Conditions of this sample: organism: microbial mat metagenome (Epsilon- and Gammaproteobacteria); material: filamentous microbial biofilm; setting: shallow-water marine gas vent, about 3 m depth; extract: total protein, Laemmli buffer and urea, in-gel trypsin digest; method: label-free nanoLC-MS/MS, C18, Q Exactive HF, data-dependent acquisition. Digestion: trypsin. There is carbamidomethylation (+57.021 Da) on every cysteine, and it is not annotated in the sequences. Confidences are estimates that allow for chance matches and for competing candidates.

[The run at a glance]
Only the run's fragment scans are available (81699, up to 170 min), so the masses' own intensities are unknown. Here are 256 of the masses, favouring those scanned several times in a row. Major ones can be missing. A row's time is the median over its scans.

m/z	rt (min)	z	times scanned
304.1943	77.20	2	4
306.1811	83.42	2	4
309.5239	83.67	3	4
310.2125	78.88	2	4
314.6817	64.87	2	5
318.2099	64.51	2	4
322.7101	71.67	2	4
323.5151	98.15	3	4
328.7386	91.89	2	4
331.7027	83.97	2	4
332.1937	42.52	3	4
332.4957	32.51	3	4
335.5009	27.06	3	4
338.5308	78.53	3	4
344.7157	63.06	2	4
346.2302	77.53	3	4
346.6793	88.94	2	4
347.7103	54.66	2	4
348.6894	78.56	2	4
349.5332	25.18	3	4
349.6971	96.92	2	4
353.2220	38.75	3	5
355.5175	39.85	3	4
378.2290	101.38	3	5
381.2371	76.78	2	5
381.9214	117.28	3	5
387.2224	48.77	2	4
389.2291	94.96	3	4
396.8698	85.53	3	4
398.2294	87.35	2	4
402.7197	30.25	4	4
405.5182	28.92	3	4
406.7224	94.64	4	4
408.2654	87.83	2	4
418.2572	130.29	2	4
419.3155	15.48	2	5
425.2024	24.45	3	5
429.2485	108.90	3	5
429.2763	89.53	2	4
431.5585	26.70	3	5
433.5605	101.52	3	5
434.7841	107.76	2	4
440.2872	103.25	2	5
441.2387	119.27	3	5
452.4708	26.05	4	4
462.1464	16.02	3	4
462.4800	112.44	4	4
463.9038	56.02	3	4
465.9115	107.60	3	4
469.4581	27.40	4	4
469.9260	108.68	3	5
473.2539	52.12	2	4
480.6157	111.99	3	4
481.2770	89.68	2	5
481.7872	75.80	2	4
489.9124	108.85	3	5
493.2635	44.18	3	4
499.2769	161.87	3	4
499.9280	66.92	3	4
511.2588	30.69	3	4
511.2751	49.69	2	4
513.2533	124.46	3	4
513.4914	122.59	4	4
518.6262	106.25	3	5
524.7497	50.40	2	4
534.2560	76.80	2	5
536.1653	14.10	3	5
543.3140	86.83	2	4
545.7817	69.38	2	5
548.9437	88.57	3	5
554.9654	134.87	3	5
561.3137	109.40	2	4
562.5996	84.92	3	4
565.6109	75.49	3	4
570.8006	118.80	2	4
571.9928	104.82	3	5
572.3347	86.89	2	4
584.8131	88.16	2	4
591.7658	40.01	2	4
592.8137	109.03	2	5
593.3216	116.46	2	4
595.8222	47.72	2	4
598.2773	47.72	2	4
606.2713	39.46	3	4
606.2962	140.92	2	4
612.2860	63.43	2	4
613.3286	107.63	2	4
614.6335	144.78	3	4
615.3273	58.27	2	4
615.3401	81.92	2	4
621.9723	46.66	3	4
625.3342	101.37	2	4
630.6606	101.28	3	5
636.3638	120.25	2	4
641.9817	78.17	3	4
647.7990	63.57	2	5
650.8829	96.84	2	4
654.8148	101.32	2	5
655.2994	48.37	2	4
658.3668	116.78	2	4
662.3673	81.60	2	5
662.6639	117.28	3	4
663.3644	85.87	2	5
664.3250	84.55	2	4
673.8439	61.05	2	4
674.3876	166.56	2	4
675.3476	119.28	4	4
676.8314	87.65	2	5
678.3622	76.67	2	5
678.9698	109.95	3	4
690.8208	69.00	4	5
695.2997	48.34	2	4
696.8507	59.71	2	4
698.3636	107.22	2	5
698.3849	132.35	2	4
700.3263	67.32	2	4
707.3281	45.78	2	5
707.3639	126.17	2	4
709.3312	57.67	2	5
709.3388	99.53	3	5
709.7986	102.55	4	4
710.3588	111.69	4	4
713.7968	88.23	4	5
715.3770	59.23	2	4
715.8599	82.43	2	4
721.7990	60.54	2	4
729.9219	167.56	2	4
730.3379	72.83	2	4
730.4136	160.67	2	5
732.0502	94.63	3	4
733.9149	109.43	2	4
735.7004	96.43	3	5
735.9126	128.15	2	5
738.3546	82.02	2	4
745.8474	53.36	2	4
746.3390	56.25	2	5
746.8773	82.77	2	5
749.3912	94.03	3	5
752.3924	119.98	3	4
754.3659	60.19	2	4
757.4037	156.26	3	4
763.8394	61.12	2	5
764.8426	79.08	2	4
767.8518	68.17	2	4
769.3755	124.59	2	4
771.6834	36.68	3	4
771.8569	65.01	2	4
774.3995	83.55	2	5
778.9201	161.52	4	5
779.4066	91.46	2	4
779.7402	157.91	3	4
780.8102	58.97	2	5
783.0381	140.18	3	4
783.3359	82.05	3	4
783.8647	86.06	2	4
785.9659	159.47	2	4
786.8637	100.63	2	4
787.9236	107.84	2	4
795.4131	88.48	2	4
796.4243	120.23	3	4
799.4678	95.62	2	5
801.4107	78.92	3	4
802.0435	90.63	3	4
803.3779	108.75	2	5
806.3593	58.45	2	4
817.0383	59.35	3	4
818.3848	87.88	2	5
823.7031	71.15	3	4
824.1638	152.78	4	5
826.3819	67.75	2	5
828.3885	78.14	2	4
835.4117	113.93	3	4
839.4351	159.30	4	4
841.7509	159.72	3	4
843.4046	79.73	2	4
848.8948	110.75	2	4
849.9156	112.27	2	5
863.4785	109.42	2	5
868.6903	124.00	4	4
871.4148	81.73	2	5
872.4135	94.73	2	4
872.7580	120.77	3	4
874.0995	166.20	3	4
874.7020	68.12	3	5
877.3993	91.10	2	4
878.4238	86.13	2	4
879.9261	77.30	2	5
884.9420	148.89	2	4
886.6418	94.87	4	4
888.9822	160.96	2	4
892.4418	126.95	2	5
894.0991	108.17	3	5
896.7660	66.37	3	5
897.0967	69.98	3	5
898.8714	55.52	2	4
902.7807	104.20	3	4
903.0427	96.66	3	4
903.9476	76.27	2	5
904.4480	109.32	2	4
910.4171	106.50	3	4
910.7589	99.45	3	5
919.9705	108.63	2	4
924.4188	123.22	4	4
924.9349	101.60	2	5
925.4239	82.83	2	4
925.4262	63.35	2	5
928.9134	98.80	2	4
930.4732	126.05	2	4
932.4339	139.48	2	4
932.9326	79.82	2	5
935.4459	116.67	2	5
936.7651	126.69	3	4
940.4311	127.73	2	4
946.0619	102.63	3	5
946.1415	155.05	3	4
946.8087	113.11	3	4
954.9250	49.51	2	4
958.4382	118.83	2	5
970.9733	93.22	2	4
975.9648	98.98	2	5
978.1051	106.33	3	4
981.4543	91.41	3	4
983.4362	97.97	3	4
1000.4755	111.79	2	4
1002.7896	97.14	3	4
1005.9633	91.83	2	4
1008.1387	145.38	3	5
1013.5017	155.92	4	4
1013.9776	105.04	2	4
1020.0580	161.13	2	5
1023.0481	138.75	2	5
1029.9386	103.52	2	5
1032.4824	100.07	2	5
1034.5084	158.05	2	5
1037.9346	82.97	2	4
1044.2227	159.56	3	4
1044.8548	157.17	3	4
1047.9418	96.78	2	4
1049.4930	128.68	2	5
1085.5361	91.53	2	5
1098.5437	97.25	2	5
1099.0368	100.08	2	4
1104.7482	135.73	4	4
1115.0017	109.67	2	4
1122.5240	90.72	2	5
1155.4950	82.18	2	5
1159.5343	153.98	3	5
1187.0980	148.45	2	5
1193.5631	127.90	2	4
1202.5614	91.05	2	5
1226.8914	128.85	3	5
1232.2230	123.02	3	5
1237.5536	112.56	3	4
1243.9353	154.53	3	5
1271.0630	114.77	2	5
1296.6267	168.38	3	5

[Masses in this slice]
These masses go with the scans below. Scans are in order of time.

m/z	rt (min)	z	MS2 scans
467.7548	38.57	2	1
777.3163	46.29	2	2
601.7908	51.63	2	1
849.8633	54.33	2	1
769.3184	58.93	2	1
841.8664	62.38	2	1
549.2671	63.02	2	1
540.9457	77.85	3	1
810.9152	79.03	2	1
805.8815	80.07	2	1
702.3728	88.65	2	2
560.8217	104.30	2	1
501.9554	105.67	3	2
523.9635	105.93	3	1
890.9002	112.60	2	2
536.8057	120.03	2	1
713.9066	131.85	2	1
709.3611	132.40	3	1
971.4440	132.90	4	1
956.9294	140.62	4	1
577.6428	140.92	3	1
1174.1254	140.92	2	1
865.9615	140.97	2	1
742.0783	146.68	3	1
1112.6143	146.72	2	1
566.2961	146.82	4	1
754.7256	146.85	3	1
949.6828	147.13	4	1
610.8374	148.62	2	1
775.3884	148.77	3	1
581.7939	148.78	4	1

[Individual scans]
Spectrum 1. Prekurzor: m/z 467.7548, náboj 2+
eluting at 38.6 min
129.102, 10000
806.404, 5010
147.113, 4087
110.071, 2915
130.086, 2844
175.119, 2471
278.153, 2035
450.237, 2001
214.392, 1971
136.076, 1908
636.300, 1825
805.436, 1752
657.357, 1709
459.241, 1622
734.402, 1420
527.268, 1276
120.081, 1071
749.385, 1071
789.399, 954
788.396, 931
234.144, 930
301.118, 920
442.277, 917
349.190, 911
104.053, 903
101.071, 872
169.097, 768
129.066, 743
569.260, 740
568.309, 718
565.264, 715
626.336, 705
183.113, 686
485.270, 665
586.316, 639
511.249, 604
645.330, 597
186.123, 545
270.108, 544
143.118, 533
Matched peaks:
147.11 y(1) +K
278.15 y(2) +M
349.19 y(3) +A
450.24 y(4) +T
565.26 y(5) +D
636.30 y(6) +A
749.39 y(7) +L
806.40 y(8) +G
186.12 b(2) +KG
485.27 b(5) +LAD
586.32 b(6) +T
657.36 b(7) +A
788.40 b(8) +M
129.10 y(1)-H2O
130.09 y(1)-NH3
169.10 b(2)-NH3
568.31 b(6)-H2O
459.24 precursor-NH3++
104.05 imm. M
789.40 b(8) iso1
First choice: KGLADTAMK (high)

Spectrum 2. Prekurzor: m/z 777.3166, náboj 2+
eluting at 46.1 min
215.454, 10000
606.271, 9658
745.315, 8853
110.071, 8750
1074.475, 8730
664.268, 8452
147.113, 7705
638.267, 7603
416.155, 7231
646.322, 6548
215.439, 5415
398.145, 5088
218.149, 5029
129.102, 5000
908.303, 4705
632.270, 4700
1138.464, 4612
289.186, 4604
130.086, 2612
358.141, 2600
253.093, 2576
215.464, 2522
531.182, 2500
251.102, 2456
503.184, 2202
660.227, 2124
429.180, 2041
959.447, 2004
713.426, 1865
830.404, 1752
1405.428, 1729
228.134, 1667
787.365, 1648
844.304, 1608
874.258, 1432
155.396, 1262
Matched peaks:
147.11 y(1) +K
218.15 y(2) +A
289.19 y(3) +A
646.32 y(6) +PME
1138.46 y(10)
638.27 y(11)++ +H
416.16 b(3) +DYH
531.18 b(4) +D
660.23 b(5) +E
908.30 b(7) +TM[+15.9949]
503.18 b(8)++ +P
129.10 y(1)-H2O
130.09 y(1)-NH3
830.40 y(8)-CH4SO
959.45 y(9)-CH4SO
1074.48 y(10)-CH4SO
606.27 y(11)-CH4SO++
398.15 b(3)-H2O
844.30 b(7)-CH4SO
251.10 a(2)
745.32 precursor-CH4SO++
253.09 internal-HD
358.14 internal-PME
429.18 internal-PMEA
110.07 imm. H
First choice: DYHDETM[+15.9949]PMEAAK (high)

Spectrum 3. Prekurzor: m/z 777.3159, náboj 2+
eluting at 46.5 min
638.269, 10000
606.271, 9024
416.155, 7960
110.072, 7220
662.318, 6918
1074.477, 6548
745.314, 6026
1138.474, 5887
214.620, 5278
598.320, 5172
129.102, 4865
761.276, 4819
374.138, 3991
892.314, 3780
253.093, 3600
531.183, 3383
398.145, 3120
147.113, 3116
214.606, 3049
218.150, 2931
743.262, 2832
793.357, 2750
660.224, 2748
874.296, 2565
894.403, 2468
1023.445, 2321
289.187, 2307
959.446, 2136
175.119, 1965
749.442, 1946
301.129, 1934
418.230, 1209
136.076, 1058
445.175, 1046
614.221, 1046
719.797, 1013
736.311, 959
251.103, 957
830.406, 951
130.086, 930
Same precursor as scan 2 and at about the same time. A modification may sit on another residue here, which would move the fragments between the two sites. Recurring here: scan 2's b(3), b(4), b(5), y(1), y(2), y(3), y(10) and y(11)++.
Matched peaks:
147.11 y(1) +K
218.15 y(2) +A
289.19 y(3) +A
418.23 y(4) +E
662.32 y(6) +PM[+15.9949]
793.36 y(7) +M
894.40 y(8) +T
1023.45 y(9) +E
1138.47 y(10) +D
638.27 y(11)++ +H
719.80 y(12)++ +Y
416.16 b(3) +DYH
531.18 b(4) +D
660.22 b(5) +E
761.28 b(6) +T
892.31 b(7) +M
129.10 y(1)-H2O
130.09 y(1)-NH3
598.32 y(6)-CH4SO
830.41 y(8)-CH4SO
959.45 y(9)-CH4SO
1074.48 y(10)-CH4SO
606.27 y(11)-CH4SO++
398.15 b(3)-H2O
743.26 b(6)-H2O
874.30 b(7)-H2O
251.10 a(2)
745.31 precursor-CH4SO++
253.09 internal-HD
301.13 internal-YH
374.14 internal-PM[+15.9949]E
445.18 internal-PM[+15.9949]EA
110.07 imm. H
136.08 imm. Y
First choice: DYHDETMPM[+15.9949]EAAK (high)

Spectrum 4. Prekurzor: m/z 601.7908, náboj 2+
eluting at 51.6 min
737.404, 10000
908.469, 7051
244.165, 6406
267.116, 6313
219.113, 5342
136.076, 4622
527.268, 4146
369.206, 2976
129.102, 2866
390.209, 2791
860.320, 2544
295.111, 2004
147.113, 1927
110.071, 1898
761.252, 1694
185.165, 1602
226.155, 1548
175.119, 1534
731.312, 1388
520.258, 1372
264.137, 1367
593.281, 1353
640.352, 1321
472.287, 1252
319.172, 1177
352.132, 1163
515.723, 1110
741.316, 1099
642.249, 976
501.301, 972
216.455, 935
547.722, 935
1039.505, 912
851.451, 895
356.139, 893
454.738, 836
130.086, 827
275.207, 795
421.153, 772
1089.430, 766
Matched peaks:
175.12 y(1) +R
319.17 y(3) +GS
390.21 y(4) +A
527.27 y(5) +H
264.14 y(5)++
640.35 y(6) +L
737.40 y(7) +P
369.21 y(7)++
851.45 y(8) +N
908.47 y(9) +G
454.74 y(9)++
1039.51 y(10) +M
520.26 y(10)++
295.11 b(2) +YM
352.13 b(3) +G
267.12 a(2)
593.28 precursor-NH3++
110.07 imm. H
136.08 imm. Y
First choice: YMGNPLHAGSR (high)

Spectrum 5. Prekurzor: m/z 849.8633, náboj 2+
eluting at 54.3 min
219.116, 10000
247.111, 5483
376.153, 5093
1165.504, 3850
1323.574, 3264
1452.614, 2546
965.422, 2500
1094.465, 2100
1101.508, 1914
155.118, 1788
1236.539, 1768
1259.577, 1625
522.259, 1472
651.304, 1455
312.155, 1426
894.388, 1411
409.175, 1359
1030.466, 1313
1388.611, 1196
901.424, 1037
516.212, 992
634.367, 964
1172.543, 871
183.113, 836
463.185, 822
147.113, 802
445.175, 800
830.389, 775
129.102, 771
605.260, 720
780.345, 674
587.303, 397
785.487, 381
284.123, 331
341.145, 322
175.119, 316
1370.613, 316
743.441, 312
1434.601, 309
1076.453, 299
Matched peaks:
147.11 y(1) +K
409.18 y(3) +M[+15.9949]D
522.26 y(4) +L
651.30 y(5) +E
780.35 y(6) +E
894.39 y(7) +N
965.42 y(8) +A
1094.47 y(9) +E
1165.50 y(10) +A
1236.54 y(11) +A
1323.57 y(12) +S
1452.61 y(13) +E
247.11 b(2) +M[+15.9949]V
376.15 b(3) +E
463.19 b(4) +S
605.26 b(6) +AA
129.10 y(1)-H2O
587.30 y(5)-CH4SO
830.39 y(7)-CH4SO
901.42 y(8)-CH4SO
1030.47 y(9)-CH4SO
1076.45 y(9)-H2O
1101.51 y(10)-CH4SO
1172.54 y(11)-CH4SO
1259.58 y(12)-CH4SO
1388.61 y(13)-CH4SO
1434.60 y(13)-H2O
183.11 b(2)-CH4SO
312.16 b(3)-CH4SO
445.18 b(4)-H2O
516.21 b(5)-H2O
219.12 a(2)
First choice: M[+15.9949]VESAAEANEELM[+15.9949]DK (high)

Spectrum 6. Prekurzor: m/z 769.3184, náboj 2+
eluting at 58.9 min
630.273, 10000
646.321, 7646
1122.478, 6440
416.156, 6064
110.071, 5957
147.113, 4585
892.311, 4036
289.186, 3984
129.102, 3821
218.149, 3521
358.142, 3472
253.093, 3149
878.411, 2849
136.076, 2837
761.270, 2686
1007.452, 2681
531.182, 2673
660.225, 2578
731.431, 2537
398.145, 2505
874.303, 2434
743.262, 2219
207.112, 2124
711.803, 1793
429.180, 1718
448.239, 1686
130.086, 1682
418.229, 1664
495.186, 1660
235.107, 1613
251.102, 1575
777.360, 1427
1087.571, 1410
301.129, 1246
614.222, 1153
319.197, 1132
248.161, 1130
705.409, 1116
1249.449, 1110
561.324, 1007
Compared with scan 3, this peptide measures about 16.00 Da lighter. The peaks in common include scan 3's b(4), b(5), b(6), b(7), y(1), y(2), y(3) and y(4). Moved by the same mass: that scan's y(6) to 646.32, y(7) to 777.36, y(8) to 878.41, y(9) to 1007.45, y(10) to 1122.48.
Matched peaks:
147.11 y(1) +K
218.15 y(2) +A
289.19 y(3) +A
418.23 y(4) +E
646.32 y(6) +PM
777.36 y(7) +M
878.41 y(8) +T
1007.45 y(9) +E
1122.48 y(10) +D
630.27 y(11)++ +H
711.80 y(12)++ +Y
416.16 b(3) +DYH
531.18 b(4) +D
660.23 b(5) +E
761.27 b(6) +T
892.31 b(7) +M
495.19 b(8)++ +P
1249.45 b(10) +ME
129.10 y(1)-H2O
130.09 y(1)-NH3
398.15 b(3)-H2O
743.26 b(6)-H2O
874.30 b(7)-H2O
251.10 a(2)
253.09 internal-HD
301.13 internal-YH
358.14 internal-PME
429.18 internal-PMEA
110.07 imm. H
136.08 imm. Y
First choice: DYHDETMPMEAAK (high)

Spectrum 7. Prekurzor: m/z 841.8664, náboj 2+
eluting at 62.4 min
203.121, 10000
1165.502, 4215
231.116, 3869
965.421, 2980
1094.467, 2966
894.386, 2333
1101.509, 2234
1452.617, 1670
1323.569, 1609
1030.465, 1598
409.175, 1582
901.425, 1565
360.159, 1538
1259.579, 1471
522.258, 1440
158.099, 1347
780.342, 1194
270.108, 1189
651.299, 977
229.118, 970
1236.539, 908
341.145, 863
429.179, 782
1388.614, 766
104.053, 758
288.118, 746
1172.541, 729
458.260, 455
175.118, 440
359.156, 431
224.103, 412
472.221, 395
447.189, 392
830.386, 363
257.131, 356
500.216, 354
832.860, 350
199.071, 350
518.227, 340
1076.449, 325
Compared with scan 5, this peptide measures about 15.99 Da lighter. Shared peaks include scan 5's y(6), y(7), y(8), y(9), y(10), y(11), y(12) and y(13). Shifted by that mass: that scan's b(2) to 231.12, b(3) to 360.16, b(4) to 447.19.
Matched peaks:
409.18 y(3) +M[+15.9949]DK
522.26 y(4) +L
651.30 y(5) +E
780.34 y(6) +E
894.39 y(7) +N
965.42 y(8) +A
1094.47 y(9) +E
1165.50 y(10) +A
1236.54 y(11) +A
1323.57 y(12) +S
1452.62 y(13) +E
231.12 b(2) +MV
360.16 b(3) +E
447.19 b(4) +S
518.23 b(5) +A
458.26 y(4)-CH4SO
830.39 y(7)-CH4SO
901.43 y(8)-CH4SO
1030.47 y(9)-CH4SO
1076.45 y(9)-H2O
1101.51 y(10)-CH4SO
1172.54 y(11)-CH4SO
1259.58 y(12)-CH4SO
1388.61 y(13)-CH4SO
429.18 b(4)-H2O
500.22 b(5)-H2O
203.12 a(2)
832.86 precursor-H2O++
229.12 internal-VE
270.11 internal-ESA-H2O
288.12 internal-ESA
359.16 internal-ESAA
104.05 imm. M
First choice: MVESAAEANEELM[+15.9949]DK (high)

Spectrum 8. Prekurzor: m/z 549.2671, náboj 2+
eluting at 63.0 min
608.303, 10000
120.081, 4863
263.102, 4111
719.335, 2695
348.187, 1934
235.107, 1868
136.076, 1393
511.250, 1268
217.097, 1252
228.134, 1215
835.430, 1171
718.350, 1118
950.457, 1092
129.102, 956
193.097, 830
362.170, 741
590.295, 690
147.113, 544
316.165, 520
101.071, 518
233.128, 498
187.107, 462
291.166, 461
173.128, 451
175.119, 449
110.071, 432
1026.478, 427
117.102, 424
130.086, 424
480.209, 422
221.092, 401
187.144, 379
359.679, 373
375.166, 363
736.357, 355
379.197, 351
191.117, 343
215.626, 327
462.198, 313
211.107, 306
Matched peaks:
147.11 y(1) +K
291.17 y(3) +GS
348.19 y(4) +G
511.25 y(5) +Y
608.30 y(6) +P
736.36 y(7) +Q
835.43 y(8) +V
950.46 y(9) +D
263.10 b(2) +FD
362.17 b(3) +V
129.10 y(1)-H2O
130.09 y(1)-NH3
590.30 y(6)-H2O
718.35 y(7)-H2O
719.34 y(7)-NH3
359.68 y(7)-H2O++
235.11 a(2)
193.10 internal-YG-CO
221.09 internal-YG
228.13 internal-VQ
375.17 internal-PYGG
462.20 internal-PYGGS
101.07 imm. Q
120.08 imm. F
136.08 imm. Y
First choice: FDVQPYGGSK (high)

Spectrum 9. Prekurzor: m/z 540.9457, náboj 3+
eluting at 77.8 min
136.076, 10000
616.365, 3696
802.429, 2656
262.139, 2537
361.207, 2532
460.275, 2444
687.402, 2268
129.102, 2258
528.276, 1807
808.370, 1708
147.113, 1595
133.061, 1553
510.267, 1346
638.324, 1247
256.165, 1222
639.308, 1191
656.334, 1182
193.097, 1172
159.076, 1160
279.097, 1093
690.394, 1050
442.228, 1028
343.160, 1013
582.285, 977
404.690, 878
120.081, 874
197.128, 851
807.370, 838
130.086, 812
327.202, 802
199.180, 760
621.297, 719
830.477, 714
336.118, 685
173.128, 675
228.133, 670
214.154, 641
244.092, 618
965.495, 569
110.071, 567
Matched peaks:
147.11 y(1) +K
262.14 y(2) +D
361.21 y(3) +V
460.28 y(4) +V
616.37 y(6) +GV
687.40 y(7) +A
802.43 y(8) +D
965.50 y(9) +Y
528.28 b(5)
656.33 b(7) +AG
129.10 y(1)-H2O
130.09 y(1)-NH3
510.27 b(5)-H2O
582.29 b(6)-NH3
638.32 b(7)-H2O
639.31 b(7)-NH3
214.15 a(2)
228.13 internal-AGV
244.09 internal-DAG
256.17 internal-GVV
279.10 internal-YD
327.20 internal-AGVV
336.12 internal-GYD
343.16 internal-DAGV
136.08 imm. Y
First choice: QIATNAGYDAGVVVDK (high)

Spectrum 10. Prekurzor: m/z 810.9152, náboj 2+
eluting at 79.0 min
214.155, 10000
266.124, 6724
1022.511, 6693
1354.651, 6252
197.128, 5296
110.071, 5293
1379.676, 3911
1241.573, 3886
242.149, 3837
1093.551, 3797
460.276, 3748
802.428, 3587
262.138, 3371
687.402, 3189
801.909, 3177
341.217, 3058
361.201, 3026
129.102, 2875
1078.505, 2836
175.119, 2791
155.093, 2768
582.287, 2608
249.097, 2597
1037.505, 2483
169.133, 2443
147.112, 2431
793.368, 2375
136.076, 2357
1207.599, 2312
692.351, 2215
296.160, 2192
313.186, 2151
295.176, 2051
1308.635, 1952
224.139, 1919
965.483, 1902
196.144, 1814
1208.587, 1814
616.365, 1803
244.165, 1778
The same neutral mass as scan 9, at another charge. Recurring here: scan 9's y(1), y(2), y(4), y(6), y(7), y(8) and y(9).
Matched peaks:
147.11 y(1) +K
262.14 y(2) +D
460.28 y(4) +VV
616.37 y(6) +GV
687.40 y(7) +A
802.43 y(8) +D
965.48 y(9) +Y
1022.51 y(10) +G
1093.55 y(11) +A
1207.60 y(12) +N
1308.64 y(13) +T
1379.68 y(14) +A
242.15 b(2) +QI
313.19 b(3) +A
129.10 y(1)-H2O
224.14 b(2)-H2O
295.18 b(3)-H2O
296.16 b(3)-NH3
582.29 b(6)-NH3
214.16 a(2)
801.91 precursor-H2O++
136.08 imm. Y
First choice: QIATNAGYDAGVVVDK (high)

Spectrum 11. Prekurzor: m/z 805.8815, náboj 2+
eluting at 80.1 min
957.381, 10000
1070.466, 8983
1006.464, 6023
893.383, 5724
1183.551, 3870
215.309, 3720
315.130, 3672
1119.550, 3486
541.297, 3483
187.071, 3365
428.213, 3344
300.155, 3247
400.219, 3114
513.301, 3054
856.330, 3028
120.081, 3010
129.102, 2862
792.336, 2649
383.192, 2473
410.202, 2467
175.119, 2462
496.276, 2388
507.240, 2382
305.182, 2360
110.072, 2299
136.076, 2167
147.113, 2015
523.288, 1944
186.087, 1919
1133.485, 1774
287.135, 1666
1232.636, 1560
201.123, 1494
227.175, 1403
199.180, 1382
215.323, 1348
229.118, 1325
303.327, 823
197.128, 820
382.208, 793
Matched peaks:
147.11 y(1) +K
305.18 y(3) +GT
507.24 y(5) +SD
856.33 y(8) +SM[+15.9949]D
957.38 y(9) +T
1070.47 y(10) +I
1183.55 y(11) +L
186.09 b(3) +GAG
315.13 b(4) +E
428.21 b(5) +L
541.30 b(6) +L
129.10 y(1)-H2O
792.34 y(8)-CH4SO
893.38 y(9)-CH4SO
1006.46 y(10)-CH4SO
1119.55 y(11)-CH4SO
1232.64 y(12)-CH4SO
410.20 b(5)-H2O
523.29 b(6)-H2O
287.14 a(4)
400.22 a(5)
513.30 a(6)
187.07 internal-GE
199.18 internal-LL-CO
227.18 internal-LL
300.16 internal-GEL
First choice: GAGELLITSM[+15.9949]DSDGTK (high)

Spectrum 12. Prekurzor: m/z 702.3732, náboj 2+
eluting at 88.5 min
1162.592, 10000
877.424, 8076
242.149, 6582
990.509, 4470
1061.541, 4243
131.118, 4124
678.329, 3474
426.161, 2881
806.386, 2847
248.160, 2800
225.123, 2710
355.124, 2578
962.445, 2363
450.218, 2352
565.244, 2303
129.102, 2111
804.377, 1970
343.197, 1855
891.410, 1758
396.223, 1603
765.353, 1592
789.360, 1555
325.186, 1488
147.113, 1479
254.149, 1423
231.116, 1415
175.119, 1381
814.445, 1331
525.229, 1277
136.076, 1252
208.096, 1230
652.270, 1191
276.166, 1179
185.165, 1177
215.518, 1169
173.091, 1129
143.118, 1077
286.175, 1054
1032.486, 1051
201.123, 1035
Matched peaks: -
First choice: unidentified

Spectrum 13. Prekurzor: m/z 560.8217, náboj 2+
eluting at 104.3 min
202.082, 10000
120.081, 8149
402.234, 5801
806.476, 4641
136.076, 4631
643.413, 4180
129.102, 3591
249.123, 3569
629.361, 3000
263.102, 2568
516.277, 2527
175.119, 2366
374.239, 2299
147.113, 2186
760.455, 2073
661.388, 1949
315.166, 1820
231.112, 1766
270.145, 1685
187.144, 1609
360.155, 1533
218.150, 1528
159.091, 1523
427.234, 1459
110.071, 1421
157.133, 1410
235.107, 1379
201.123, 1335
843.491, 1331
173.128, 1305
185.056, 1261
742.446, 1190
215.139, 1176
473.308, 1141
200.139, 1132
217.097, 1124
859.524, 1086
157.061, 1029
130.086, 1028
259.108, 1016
Matched peaks:
147.11 y(1) +K
218.15 y(2) +A
374.24 y(4) +GV
473.31 y(5) +V
643.41 y(7) +GL
806.48 y(8) +Y
202.08 b(2) +SN
315.17 b(3) +I
129.10 y(1)-H2O
130.09 y(1)-NH3
200.14 y(2)-H2O
201.12 y(2)-NH3
185.06 b(2)-NH3
136.08 imm. Y
First choice: SNIYGLVGVAK (high)

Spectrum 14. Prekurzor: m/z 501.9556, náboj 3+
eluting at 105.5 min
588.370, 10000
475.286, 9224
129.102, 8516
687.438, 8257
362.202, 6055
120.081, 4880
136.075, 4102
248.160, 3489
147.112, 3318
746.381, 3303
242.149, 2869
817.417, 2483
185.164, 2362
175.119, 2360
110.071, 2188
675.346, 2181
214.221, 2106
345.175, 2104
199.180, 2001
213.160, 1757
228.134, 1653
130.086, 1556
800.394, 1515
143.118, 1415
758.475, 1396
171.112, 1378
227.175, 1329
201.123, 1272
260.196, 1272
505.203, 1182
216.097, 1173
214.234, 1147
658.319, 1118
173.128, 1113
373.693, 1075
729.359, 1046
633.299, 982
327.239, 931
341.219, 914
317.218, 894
Matched peaks:
147.11 y(1) +K
248.16 y(2) +T
362.20 y(3) +N
475.29 y(4) +L
588.37 y(5) +I
687.44 y(6) +V
758.48 y(7) +A
675.35 b(6)
746.38 b(7) +A
373.69 b(7)++
817.42 b(8) +A
129.10 y(1)-H2O
130.09 y(1)-NH3
345.18 y(3)-NH3
658.32 b(6)-NH3
729.36 b(7)-NH3
800.39 b(8)-NH3
143.12 internal-AV-CO
171.11 internal-AV
185.16 internal-VI-CO
199.18 internal-IL-CO
213.16 internal-VI
216.10 internal-NT
227.18 internal-IL
228.13 internal-LN
242.15 internal-AAV
341.22 internal-ILN
120.08 imm. F
First choice: IKFDGNAAVILNTK (high)

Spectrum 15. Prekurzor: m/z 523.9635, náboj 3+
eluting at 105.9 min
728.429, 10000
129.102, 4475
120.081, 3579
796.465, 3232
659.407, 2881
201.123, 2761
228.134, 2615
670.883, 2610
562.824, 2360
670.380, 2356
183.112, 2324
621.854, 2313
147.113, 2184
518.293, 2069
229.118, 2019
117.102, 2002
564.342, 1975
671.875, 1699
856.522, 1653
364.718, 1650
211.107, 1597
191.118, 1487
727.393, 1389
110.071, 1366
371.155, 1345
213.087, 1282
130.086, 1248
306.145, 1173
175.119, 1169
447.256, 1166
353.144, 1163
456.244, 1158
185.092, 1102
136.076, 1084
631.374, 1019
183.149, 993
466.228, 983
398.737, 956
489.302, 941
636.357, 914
Matched peaks:
147.11 y(1) +K
489.30 y(5)
659.41 y(7) +GI
796.47 y(8) +H
398.74 y(8)++
562.82 y(11)++ +SLQ
636.36 y(12)++ +F
671.88 y(13)++ +A
228.13 b(2) +VQ
456.24 b(8)++
129.10 y(1)-H2O
130.09 y(1)-NH3
727.39 y(14)-NH3++
211.11 b(2)-NH3
306.15 internal-AFS
110.07 imm. H
120.08 imm. F
First choice: VQAFSLQHGITAGIK (high)

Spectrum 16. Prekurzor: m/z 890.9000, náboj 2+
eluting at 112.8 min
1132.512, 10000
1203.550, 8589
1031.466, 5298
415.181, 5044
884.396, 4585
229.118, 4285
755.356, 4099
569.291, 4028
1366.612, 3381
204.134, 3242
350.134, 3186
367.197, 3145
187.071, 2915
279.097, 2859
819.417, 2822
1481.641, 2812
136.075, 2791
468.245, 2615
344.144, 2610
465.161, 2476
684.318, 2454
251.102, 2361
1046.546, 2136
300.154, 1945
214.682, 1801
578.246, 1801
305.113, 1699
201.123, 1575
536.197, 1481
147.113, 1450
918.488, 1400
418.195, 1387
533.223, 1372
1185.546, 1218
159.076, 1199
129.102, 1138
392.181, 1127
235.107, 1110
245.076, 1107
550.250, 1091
Matched peaks:
147.11 y(1) +K
204.13 y(2) +G
367.20 y(3) +Y
468.25 y(4) +T
569.29 y(5) +T
684.32 y(6) +D
755.36 y(7) +A
884.40 y(8) +E
1031.47 y(9) +F
1132.51 y(10) +T
1203.55 y(11) +A
1366.61 y(12) +Y
1481.64 y(13) +D
187.07 b(2) +AD
300.15 b(3) +I
415.18 b(4) +D
578.25 b(5) +Y
129.10 y(1)-H2O
1185.55 y(11)-H2O
159.08 a(2)
550.25 a(5)
201.12 internal-DI-CO
229.12 internal-DI
235.11 internal-YA
251.10 internal-DY-CO
279.10 internal-DY
344.14 internal-DID
350.13 internal-DYA
392.18 internal-IDY
136.08 imm. Y
First choice: ADIDYATFEADTTYGK (high)

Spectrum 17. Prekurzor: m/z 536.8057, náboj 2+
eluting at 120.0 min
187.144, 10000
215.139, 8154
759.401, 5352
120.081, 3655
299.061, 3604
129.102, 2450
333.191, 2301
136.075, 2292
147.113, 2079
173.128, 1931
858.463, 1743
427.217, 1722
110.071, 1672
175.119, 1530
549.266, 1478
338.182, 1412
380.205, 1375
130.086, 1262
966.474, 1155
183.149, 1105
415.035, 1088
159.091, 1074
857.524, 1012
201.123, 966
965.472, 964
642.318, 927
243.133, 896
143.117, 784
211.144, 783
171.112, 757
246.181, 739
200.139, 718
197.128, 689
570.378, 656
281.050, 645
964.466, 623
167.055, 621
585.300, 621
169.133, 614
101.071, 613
Matched peaks:
147.11 y(1) +K
333.19 y(2) +W
549.27 y(4) +TD
759.40 y(6) +PI
380.21 y(6)++
858.46 y(7) +V
215.14 b(2) +TI
129.10 y(1)-H2O
130.09 y(1)-NH3
197.13 b(2)-H2O
187.14 a(2)
183.15 internal-PI-CO
211.14 internal-PI
427.22 internal-PITD
159.09 imm. W
First choice: TIVPITDWK (high)

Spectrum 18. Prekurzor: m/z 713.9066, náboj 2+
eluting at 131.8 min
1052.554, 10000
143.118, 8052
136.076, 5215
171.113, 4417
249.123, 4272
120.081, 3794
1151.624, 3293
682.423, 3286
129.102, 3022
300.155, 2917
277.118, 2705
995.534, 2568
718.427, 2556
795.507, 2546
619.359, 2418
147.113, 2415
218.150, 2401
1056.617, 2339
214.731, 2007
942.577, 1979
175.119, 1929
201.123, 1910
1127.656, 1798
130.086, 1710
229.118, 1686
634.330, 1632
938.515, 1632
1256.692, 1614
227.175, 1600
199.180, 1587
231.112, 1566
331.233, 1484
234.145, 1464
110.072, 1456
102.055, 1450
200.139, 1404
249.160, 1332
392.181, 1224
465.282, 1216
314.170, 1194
Matched peaks: -
First choice: not identified

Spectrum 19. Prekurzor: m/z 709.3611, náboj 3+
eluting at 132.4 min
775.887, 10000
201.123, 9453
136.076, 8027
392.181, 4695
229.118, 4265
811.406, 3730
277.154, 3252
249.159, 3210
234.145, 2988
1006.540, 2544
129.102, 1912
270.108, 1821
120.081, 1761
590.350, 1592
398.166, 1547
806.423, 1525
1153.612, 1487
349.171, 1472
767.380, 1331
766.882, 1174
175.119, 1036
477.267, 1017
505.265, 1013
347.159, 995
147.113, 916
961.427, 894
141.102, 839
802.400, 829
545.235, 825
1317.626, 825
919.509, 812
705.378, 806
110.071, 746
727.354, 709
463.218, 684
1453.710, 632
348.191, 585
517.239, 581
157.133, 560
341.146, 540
Matched peaks:
147.11 y(1) +K
234.15 y(2) +S
349.17 y(3) +D
477.27 y(4) +K
590.35 y(5) +L
705.38 y(6) +D
806.42 y(7) +T
919.51 y(8) +L
1006.54 y(9) +S
1153.61 y(10) +F
1453.71 y(13) +GDQ
727.35 y(13)++
775.89 y(14)++ +P
811.41 y(15)++ +A
229.12 b(2) +DI
392.18 b(3) +Y
505.27 b(4) +L
129.10 y(1)-H2O
766.88 y(14)-H2O++
767.38 y(14)-NH3++
802.40 y(15)-H2O++
201.12 a(2)
249.16 internal-IY-CO
270.11 internal-PGD
277.15 internal-IY
341.15 internal-APGD
348.19 internal-YLA
398.17 internal-PGDQ
545.24 internal-PGDQF
120.08 imm. F
136.08 imm. Y
First choice: DIYLAPGDQFSLTDLKDSK (high)

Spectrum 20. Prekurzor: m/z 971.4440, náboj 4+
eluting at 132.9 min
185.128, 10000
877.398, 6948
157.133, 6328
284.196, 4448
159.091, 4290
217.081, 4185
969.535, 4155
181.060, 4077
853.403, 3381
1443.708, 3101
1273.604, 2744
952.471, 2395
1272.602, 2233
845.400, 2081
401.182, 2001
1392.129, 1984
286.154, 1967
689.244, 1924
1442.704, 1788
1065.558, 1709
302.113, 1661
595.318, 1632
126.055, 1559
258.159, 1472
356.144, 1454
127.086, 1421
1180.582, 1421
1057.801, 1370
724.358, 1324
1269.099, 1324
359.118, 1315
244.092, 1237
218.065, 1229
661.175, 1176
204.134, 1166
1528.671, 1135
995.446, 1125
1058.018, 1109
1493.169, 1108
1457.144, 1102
Matched peaks:
595.32 y(4)
724.36 y(5) +T[+27.9949]
853.40 y(6) +E
877.40 y(14)++
1457.14 y(24)++
995.45 y(25)+++ +A
185.13 b(2) +AI
284.20 b(3) +V
157.13 a(2)
217.08 internal-SE
244.09 internal-DQ
258.16 internal-VW-CO
286.15 internal-VW
302.11 internal-WD
359.12 internal-DQD
401.18 internal-VWD
159.09 imm. W
First choice: AIVWDQDAAMGSNYHVEEIPEDMVEISET[+27.9949]YREK (low)

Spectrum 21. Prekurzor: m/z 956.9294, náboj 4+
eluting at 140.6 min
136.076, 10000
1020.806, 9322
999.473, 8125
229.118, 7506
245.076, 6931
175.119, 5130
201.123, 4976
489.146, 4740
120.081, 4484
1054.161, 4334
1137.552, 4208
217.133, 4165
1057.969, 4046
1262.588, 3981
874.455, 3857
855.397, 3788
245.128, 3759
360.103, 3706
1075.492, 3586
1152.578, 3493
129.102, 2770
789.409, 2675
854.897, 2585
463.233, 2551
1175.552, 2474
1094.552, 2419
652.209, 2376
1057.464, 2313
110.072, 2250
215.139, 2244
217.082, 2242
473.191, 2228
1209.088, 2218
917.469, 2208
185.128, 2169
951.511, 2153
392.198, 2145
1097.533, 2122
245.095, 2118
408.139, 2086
Matched peaks: -
First choice: not identified

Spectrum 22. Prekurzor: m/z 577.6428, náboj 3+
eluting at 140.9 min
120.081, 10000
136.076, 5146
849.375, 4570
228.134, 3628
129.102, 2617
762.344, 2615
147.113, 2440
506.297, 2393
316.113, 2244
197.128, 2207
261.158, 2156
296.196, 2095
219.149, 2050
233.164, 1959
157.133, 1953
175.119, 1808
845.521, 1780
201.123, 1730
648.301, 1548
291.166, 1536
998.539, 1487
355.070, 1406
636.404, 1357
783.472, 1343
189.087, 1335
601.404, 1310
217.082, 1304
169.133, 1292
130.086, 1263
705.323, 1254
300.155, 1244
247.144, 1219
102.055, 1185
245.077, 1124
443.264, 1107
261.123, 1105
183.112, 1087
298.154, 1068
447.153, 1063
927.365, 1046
Matched peaks:
147.11 y(1) +K
291.17 y(3) +SG
648.30 y(6) +PME
705.32 y(7) +G
762.34 y(8) +G
849.38 y(9) +S
228.13 b(2) +LN
636.40 b(6)
783.47 b(7) +F
129.10 y(1)-H2O
130.09 y(1)-NH3
296.20 internal-PVV
443.26 internal-PVVF
102.06 imm. E
120.08 imm. F
First choice: LNIPVVFVSGGPMESGK (high)

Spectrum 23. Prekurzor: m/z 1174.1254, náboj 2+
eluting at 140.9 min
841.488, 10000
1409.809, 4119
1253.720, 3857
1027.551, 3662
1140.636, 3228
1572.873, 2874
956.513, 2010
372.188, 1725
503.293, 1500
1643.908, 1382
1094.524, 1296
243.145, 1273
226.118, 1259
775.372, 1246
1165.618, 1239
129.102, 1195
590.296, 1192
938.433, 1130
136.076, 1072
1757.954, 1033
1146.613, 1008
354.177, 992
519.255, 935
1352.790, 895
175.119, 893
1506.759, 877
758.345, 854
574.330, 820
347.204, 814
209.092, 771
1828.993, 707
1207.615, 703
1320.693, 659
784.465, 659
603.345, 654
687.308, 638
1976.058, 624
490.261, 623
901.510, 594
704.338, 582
Matched peaks: -
First choice: no peptide assigned

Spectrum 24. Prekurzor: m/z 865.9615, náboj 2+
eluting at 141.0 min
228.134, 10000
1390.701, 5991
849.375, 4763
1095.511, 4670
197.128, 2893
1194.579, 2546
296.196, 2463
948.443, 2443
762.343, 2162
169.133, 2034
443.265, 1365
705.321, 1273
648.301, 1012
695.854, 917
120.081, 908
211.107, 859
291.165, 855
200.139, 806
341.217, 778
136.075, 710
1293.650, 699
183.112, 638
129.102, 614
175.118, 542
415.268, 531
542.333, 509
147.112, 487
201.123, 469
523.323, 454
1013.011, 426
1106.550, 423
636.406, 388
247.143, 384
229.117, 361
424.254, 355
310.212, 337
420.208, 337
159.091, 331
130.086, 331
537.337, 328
Same neutral mass as scan 22, in a different charge state and at about the same time. Shared peaks include that scan's b(2), b(6), y(1), y(3), y(6), y(7), y(8) and y(9).
Matched peaks:
147.11 y(1) +K
291.17 y(3) +SG
420.21 y(4) +E
648.30 y(6) +PM
705.32 y(7) +G
762.34 y(8) +G
849.38 y(9) +S
948.44 y(10) +V
1095.51 y(11) +F
1194.58 y(12) +V
1293.65 y(13) +V
1390.70 y(14) +P
695.85 y(14)++
228.13 b(2) +LN
341.22 b(3) +I
537.34 b(5) +PV
636.41 b(6) +V
129.10 y(1)-H2O
130.09 y(1)-NH3
211.11 b(2)-NH3
200.14 a(2)
169.13 internal-PV-CO
197.13 internal-PV
247.14 internal-VF
296.20 internal-PVV
310.21 internal-IPV
424.25 internal-NIPV
443.27 internal-PVVF
542.33 internal-PVVFV
120.08 imm. F
First choice: LNIPVVFVSGGPMESGK (high)

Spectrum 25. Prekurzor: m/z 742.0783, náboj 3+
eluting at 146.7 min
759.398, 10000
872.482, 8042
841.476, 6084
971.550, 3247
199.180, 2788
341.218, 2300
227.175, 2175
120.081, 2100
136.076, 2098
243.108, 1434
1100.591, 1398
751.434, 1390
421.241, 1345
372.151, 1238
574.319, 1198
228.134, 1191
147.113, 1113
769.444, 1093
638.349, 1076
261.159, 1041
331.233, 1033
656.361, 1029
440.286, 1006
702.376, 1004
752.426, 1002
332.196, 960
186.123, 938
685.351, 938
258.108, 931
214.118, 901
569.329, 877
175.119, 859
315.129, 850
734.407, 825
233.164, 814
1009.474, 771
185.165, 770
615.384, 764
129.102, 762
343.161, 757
Matched peaks:
147.11 y(1) +K
331.23 y(3) +AL
574.32 y(5) +NE
702.38 y(6) +Q
759.40 y(7) +G
872.48 y(8) +I
971.55 y(9) +V
1100.59 y(10) +E
227.18 b(2) +IL
341.22 b(3) +N
440.29 b(4) +V
569.33 b(5) +E
656.36 b(6) +S
769.44 b(7) +I
129.10 y(1)-H2O
685.35 y(6)-NH3
638.35 b(6)-H2O
751.43 b(7)-H2O
199.18 a(2)
186.12 internal-NV-CO
214.12 internal-NV
228.13 internal-LN
243.11 internal-NQ
258.11 internal-QE
315.13 internal-NEA
343.16 internal-NVE
372.15 internal-NQE
First choice: ILNVESILNQEVIGQNEALK (high)

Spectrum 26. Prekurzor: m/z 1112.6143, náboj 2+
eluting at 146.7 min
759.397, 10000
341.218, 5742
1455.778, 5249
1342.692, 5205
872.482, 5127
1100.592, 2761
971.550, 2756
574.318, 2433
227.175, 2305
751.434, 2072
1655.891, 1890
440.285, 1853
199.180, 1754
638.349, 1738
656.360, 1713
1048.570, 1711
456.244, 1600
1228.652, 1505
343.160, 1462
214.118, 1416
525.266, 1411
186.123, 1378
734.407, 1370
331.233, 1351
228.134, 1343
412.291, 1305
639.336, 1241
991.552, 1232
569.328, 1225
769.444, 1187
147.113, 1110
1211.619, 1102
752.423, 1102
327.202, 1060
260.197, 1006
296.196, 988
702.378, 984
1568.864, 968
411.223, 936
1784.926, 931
Same neutral mass as scan 25, at another charge and at about the same time. The peaks in common include scan 25's y(1), y(3), y(5), y(6), y(7), y(8), y(9) and y(10).
Matched peaks:
147.11 y(1) +K
260.20 y(2) +L
331.23 y(3) +A
574.32 y(5) +NE
702.38 y(6) +Q
759.40 y(7) +G
872.48 y(8) +I
971.55 y(9) +V
1100.59 y(10) +E
1228.65 y(11) +Q
1342.69 y(12) +N
1455.78 y(13) +L
1568.86 y(14) +I
1655.89 y(15) +S
1784.93 y(16) +E
227.18 b(2) +IL
341.22 b(3) +N
440.29 b(4) +V
569.33 b(5) +E
656.36 b(6) +S
769.44 b(7) +I
1211.62 y(11)-NH3
638.35 b(6)-H2O
639.34 b(6)-NH3
751.43 b(7)-H2O
752.42 b(7)-NH3
199.18 a(2)
412.29 a(4)
186.12 internal-NV-CO
214.12 internal-NV
228.13 internal-LN
327.20 internal-LNV
343.16 internal-NVE
456.24 internal-LNVE
First choice: ILNVESILNQEVIGQNEALK (high)

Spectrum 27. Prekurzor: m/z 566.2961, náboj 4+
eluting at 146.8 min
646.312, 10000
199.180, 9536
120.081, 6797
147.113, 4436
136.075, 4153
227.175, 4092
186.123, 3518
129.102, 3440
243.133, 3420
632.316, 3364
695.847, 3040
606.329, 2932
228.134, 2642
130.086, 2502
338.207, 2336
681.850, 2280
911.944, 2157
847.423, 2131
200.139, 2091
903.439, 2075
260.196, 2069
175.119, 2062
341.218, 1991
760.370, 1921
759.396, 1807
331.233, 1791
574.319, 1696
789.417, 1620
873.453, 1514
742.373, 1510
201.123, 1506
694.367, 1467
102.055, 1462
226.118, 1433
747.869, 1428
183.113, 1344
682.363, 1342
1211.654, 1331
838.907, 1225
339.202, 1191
Matched peaks:
147.11 y(1) +K
260.20 y(2) +L
331.23 y(3) +A
574.32 y(5) +NE
759.40 y(7) +GQ
847.42 y(15)++
911.94 y(16)++ +E
227.18 b(2) +IL
341.22 b(3) +N
129.10 y(1)-H2O
130.09 y(1)-NH3
742.37 y(7)-NH3
838.91 y(15)-NH3++
903.44 y(16)-NH3++
199.18 a(2)
102.06 imm. E
First choice: ILNVESILNQEVIGQNEALK, carrying a calcium ion in place of two protons (+37.947 Da) at an undetermined site (low)

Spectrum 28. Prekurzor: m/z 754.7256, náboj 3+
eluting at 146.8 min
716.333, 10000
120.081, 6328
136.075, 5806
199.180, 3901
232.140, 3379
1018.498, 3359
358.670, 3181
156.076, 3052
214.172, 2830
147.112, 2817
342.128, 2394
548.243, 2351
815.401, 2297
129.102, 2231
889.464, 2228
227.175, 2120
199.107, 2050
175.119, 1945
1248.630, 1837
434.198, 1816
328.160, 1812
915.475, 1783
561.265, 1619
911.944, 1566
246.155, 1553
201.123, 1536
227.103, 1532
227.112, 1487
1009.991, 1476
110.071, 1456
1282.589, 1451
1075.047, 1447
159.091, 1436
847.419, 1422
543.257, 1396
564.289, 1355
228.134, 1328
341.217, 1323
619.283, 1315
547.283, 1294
Matched peaks:
147.11 y(1) +K
847.42 y(15)++
911.94 y(16)++ +E
1018.50 y(18)++ +NV
1075.05 y(19)++ +L
227.18 b(2) +IL
341.22 b(3) +N
129.10 y(1)-H2O
561.27 y(10)-NH3++
1009.99 y(18)-NH3++
199.18 a(2)
First choice: ILNVESILNQEVIGQNEALK + a calcium ion in place of two protons (+37.947 Da) (site open) (very low)

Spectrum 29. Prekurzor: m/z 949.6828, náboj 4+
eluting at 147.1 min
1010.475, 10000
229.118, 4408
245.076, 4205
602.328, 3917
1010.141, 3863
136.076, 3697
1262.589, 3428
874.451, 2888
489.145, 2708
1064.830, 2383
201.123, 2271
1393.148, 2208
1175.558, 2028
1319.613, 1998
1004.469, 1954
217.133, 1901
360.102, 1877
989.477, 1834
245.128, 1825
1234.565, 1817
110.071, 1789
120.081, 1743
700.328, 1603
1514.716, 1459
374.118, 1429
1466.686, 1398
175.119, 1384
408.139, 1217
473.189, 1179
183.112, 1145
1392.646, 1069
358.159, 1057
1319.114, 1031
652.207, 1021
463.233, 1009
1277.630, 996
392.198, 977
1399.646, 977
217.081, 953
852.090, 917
Matched peaks:
175.12 y(1) +R
874.45 y(7)
989.48 y(8) +D
1175.56 y(9) +W
1262.59 y(10) +S
1399.65 y(11) +H
700.33 y(11)++
1319.11 y(21)++
360.10 internal-DED
374.12 internal-EDE
408.14 internal-DEY
489.15 internal-DEDE
110.07 imm. H
120.08 imm. F
136.08 imm. Y
1319.61 y(21)++ iso1
First choice: VDEDEYPFYAVNQRPMFMYHSWDSQNAWLR picked at isotope +1 (low); alternatively VDEDEYPFYAVN[+0.9840]QRPMFMYHSWDSQNAWLR (very low)
A deamidated peptide is hard to tell from a heavier isotope of the unmodified one.

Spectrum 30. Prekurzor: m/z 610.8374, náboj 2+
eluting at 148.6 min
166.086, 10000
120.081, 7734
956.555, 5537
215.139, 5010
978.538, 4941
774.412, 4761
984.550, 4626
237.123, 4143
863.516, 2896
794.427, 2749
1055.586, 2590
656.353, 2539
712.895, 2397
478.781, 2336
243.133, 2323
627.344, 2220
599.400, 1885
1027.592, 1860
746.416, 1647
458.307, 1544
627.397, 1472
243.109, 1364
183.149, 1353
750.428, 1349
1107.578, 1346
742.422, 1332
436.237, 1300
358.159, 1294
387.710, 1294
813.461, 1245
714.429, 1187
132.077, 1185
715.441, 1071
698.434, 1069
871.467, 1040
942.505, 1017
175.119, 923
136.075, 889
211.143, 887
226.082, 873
Matched peaks:
166.09 y(1) +F
237.12 y(2) +A
750.43 y(6)
863.52 y(7) +L
978.54 y(8) +D
1107.58 y(9) +E
243.13 b(2) +LE
358.16 b(3) +D
627.34 b(5) +LR
774.41 b(6) +F
387.71 b(6)++
871.47 b(7) +P
436.24 b(7)++
984.55 b(8) +I
1055.59 b(9) +A
215.14 a(2)
746.42 a(6)
956.56 a(8)
1027.59 a(9)
183.15 internal-PI-CO
211.14 internal-PI
120.08 imm. F
First choice: LEDLRFPIAF (high)

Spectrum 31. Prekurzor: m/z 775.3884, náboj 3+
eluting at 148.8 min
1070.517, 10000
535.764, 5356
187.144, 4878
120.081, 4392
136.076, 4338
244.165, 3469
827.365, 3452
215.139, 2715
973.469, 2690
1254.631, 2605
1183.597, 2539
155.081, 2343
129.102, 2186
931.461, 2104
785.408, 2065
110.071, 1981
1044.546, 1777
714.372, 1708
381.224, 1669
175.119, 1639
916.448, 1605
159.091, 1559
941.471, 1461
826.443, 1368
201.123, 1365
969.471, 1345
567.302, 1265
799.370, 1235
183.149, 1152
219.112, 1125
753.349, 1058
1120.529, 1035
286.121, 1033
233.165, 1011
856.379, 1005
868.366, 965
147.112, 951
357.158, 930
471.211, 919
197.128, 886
Matched peaks: -
First choice: unknown

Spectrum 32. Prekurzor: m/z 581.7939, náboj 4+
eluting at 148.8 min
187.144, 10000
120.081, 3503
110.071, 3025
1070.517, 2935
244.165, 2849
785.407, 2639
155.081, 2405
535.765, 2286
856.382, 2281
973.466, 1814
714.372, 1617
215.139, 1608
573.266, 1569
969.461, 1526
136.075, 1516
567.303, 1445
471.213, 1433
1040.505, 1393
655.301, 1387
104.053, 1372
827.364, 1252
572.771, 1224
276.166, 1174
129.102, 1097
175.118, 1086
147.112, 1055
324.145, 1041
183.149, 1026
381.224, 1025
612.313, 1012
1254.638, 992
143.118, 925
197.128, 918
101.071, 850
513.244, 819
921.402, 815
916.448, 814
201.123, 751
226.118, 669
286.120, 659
Matched peaks: -
First choice: not identified

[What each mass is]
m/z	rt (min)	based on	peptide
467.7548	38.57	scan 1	KGLADTAMK
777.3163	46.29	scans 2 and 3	DYHDETMPM[+15.9949]EAAK
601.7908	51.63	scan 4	YMGNPLHAGSR
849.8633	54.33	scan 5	M[+15.9949]VESAAEANEELM[+15.9949]DK
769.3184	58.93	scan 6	DYHDETMPMEAAK
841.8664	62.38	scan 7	MVESAAEANEELM[+15.9949]DK
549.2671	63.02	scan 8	FDVQPYGGSK
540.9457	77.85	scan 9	QIATNAGYDAGVVVDK
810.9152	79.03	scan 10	QIATNAGYDAGVVVDK
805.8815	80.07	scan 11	GAGELLITSM[+15.9949]DSDGTK
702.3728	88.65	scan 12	unknown
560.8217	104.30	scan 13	SNIYGLVGVAK
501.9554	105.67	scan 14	IKFDGNAAVILNTK
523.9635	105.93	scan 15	VQAFSLQHGITAGIK
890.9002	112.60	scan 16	ADIDYATFEADTTYGK
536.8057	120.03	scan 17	TIVPITDWK
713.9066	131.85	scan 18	unknown
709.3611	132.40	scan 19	DIYLAPGDQFSLTDLKDSK
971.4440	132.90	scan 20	AIVWDQDAAMGSNYHVEEIPEDMVEISET[+27.9949]YREK (only a guess)
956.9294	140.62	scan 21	unknown
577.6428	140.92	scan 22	LNIPVVFVSGGPMESGK
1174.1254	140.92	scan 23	unknown
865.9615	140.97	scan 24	LNIPVVFVSGGPMESGK
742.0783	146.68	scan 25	ILNVESILNQEVIGQNEALK
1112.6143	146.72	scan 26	ILNVESILNQEVIGQNEALK
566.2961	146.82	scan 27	ILNVESILNQEVIGQNEALK with a calcium ion in place of two protons (+37.947 Da); the site is not settled (only a guess)
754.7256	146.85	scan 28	ILNVESILNQEVIGQNEALK and a calcium ion in place of two protons (+37.947 Da), position not fixed by the fragments (only a guess)
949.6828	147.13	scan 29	VDEDEYPFYAVNQRPMFMYHSWDSQNAWLR picked at isotope +1 (uncertain)
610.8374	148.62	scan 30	LEDLRFPIAF
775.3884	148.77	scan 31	unknown
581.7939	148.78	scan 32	unknown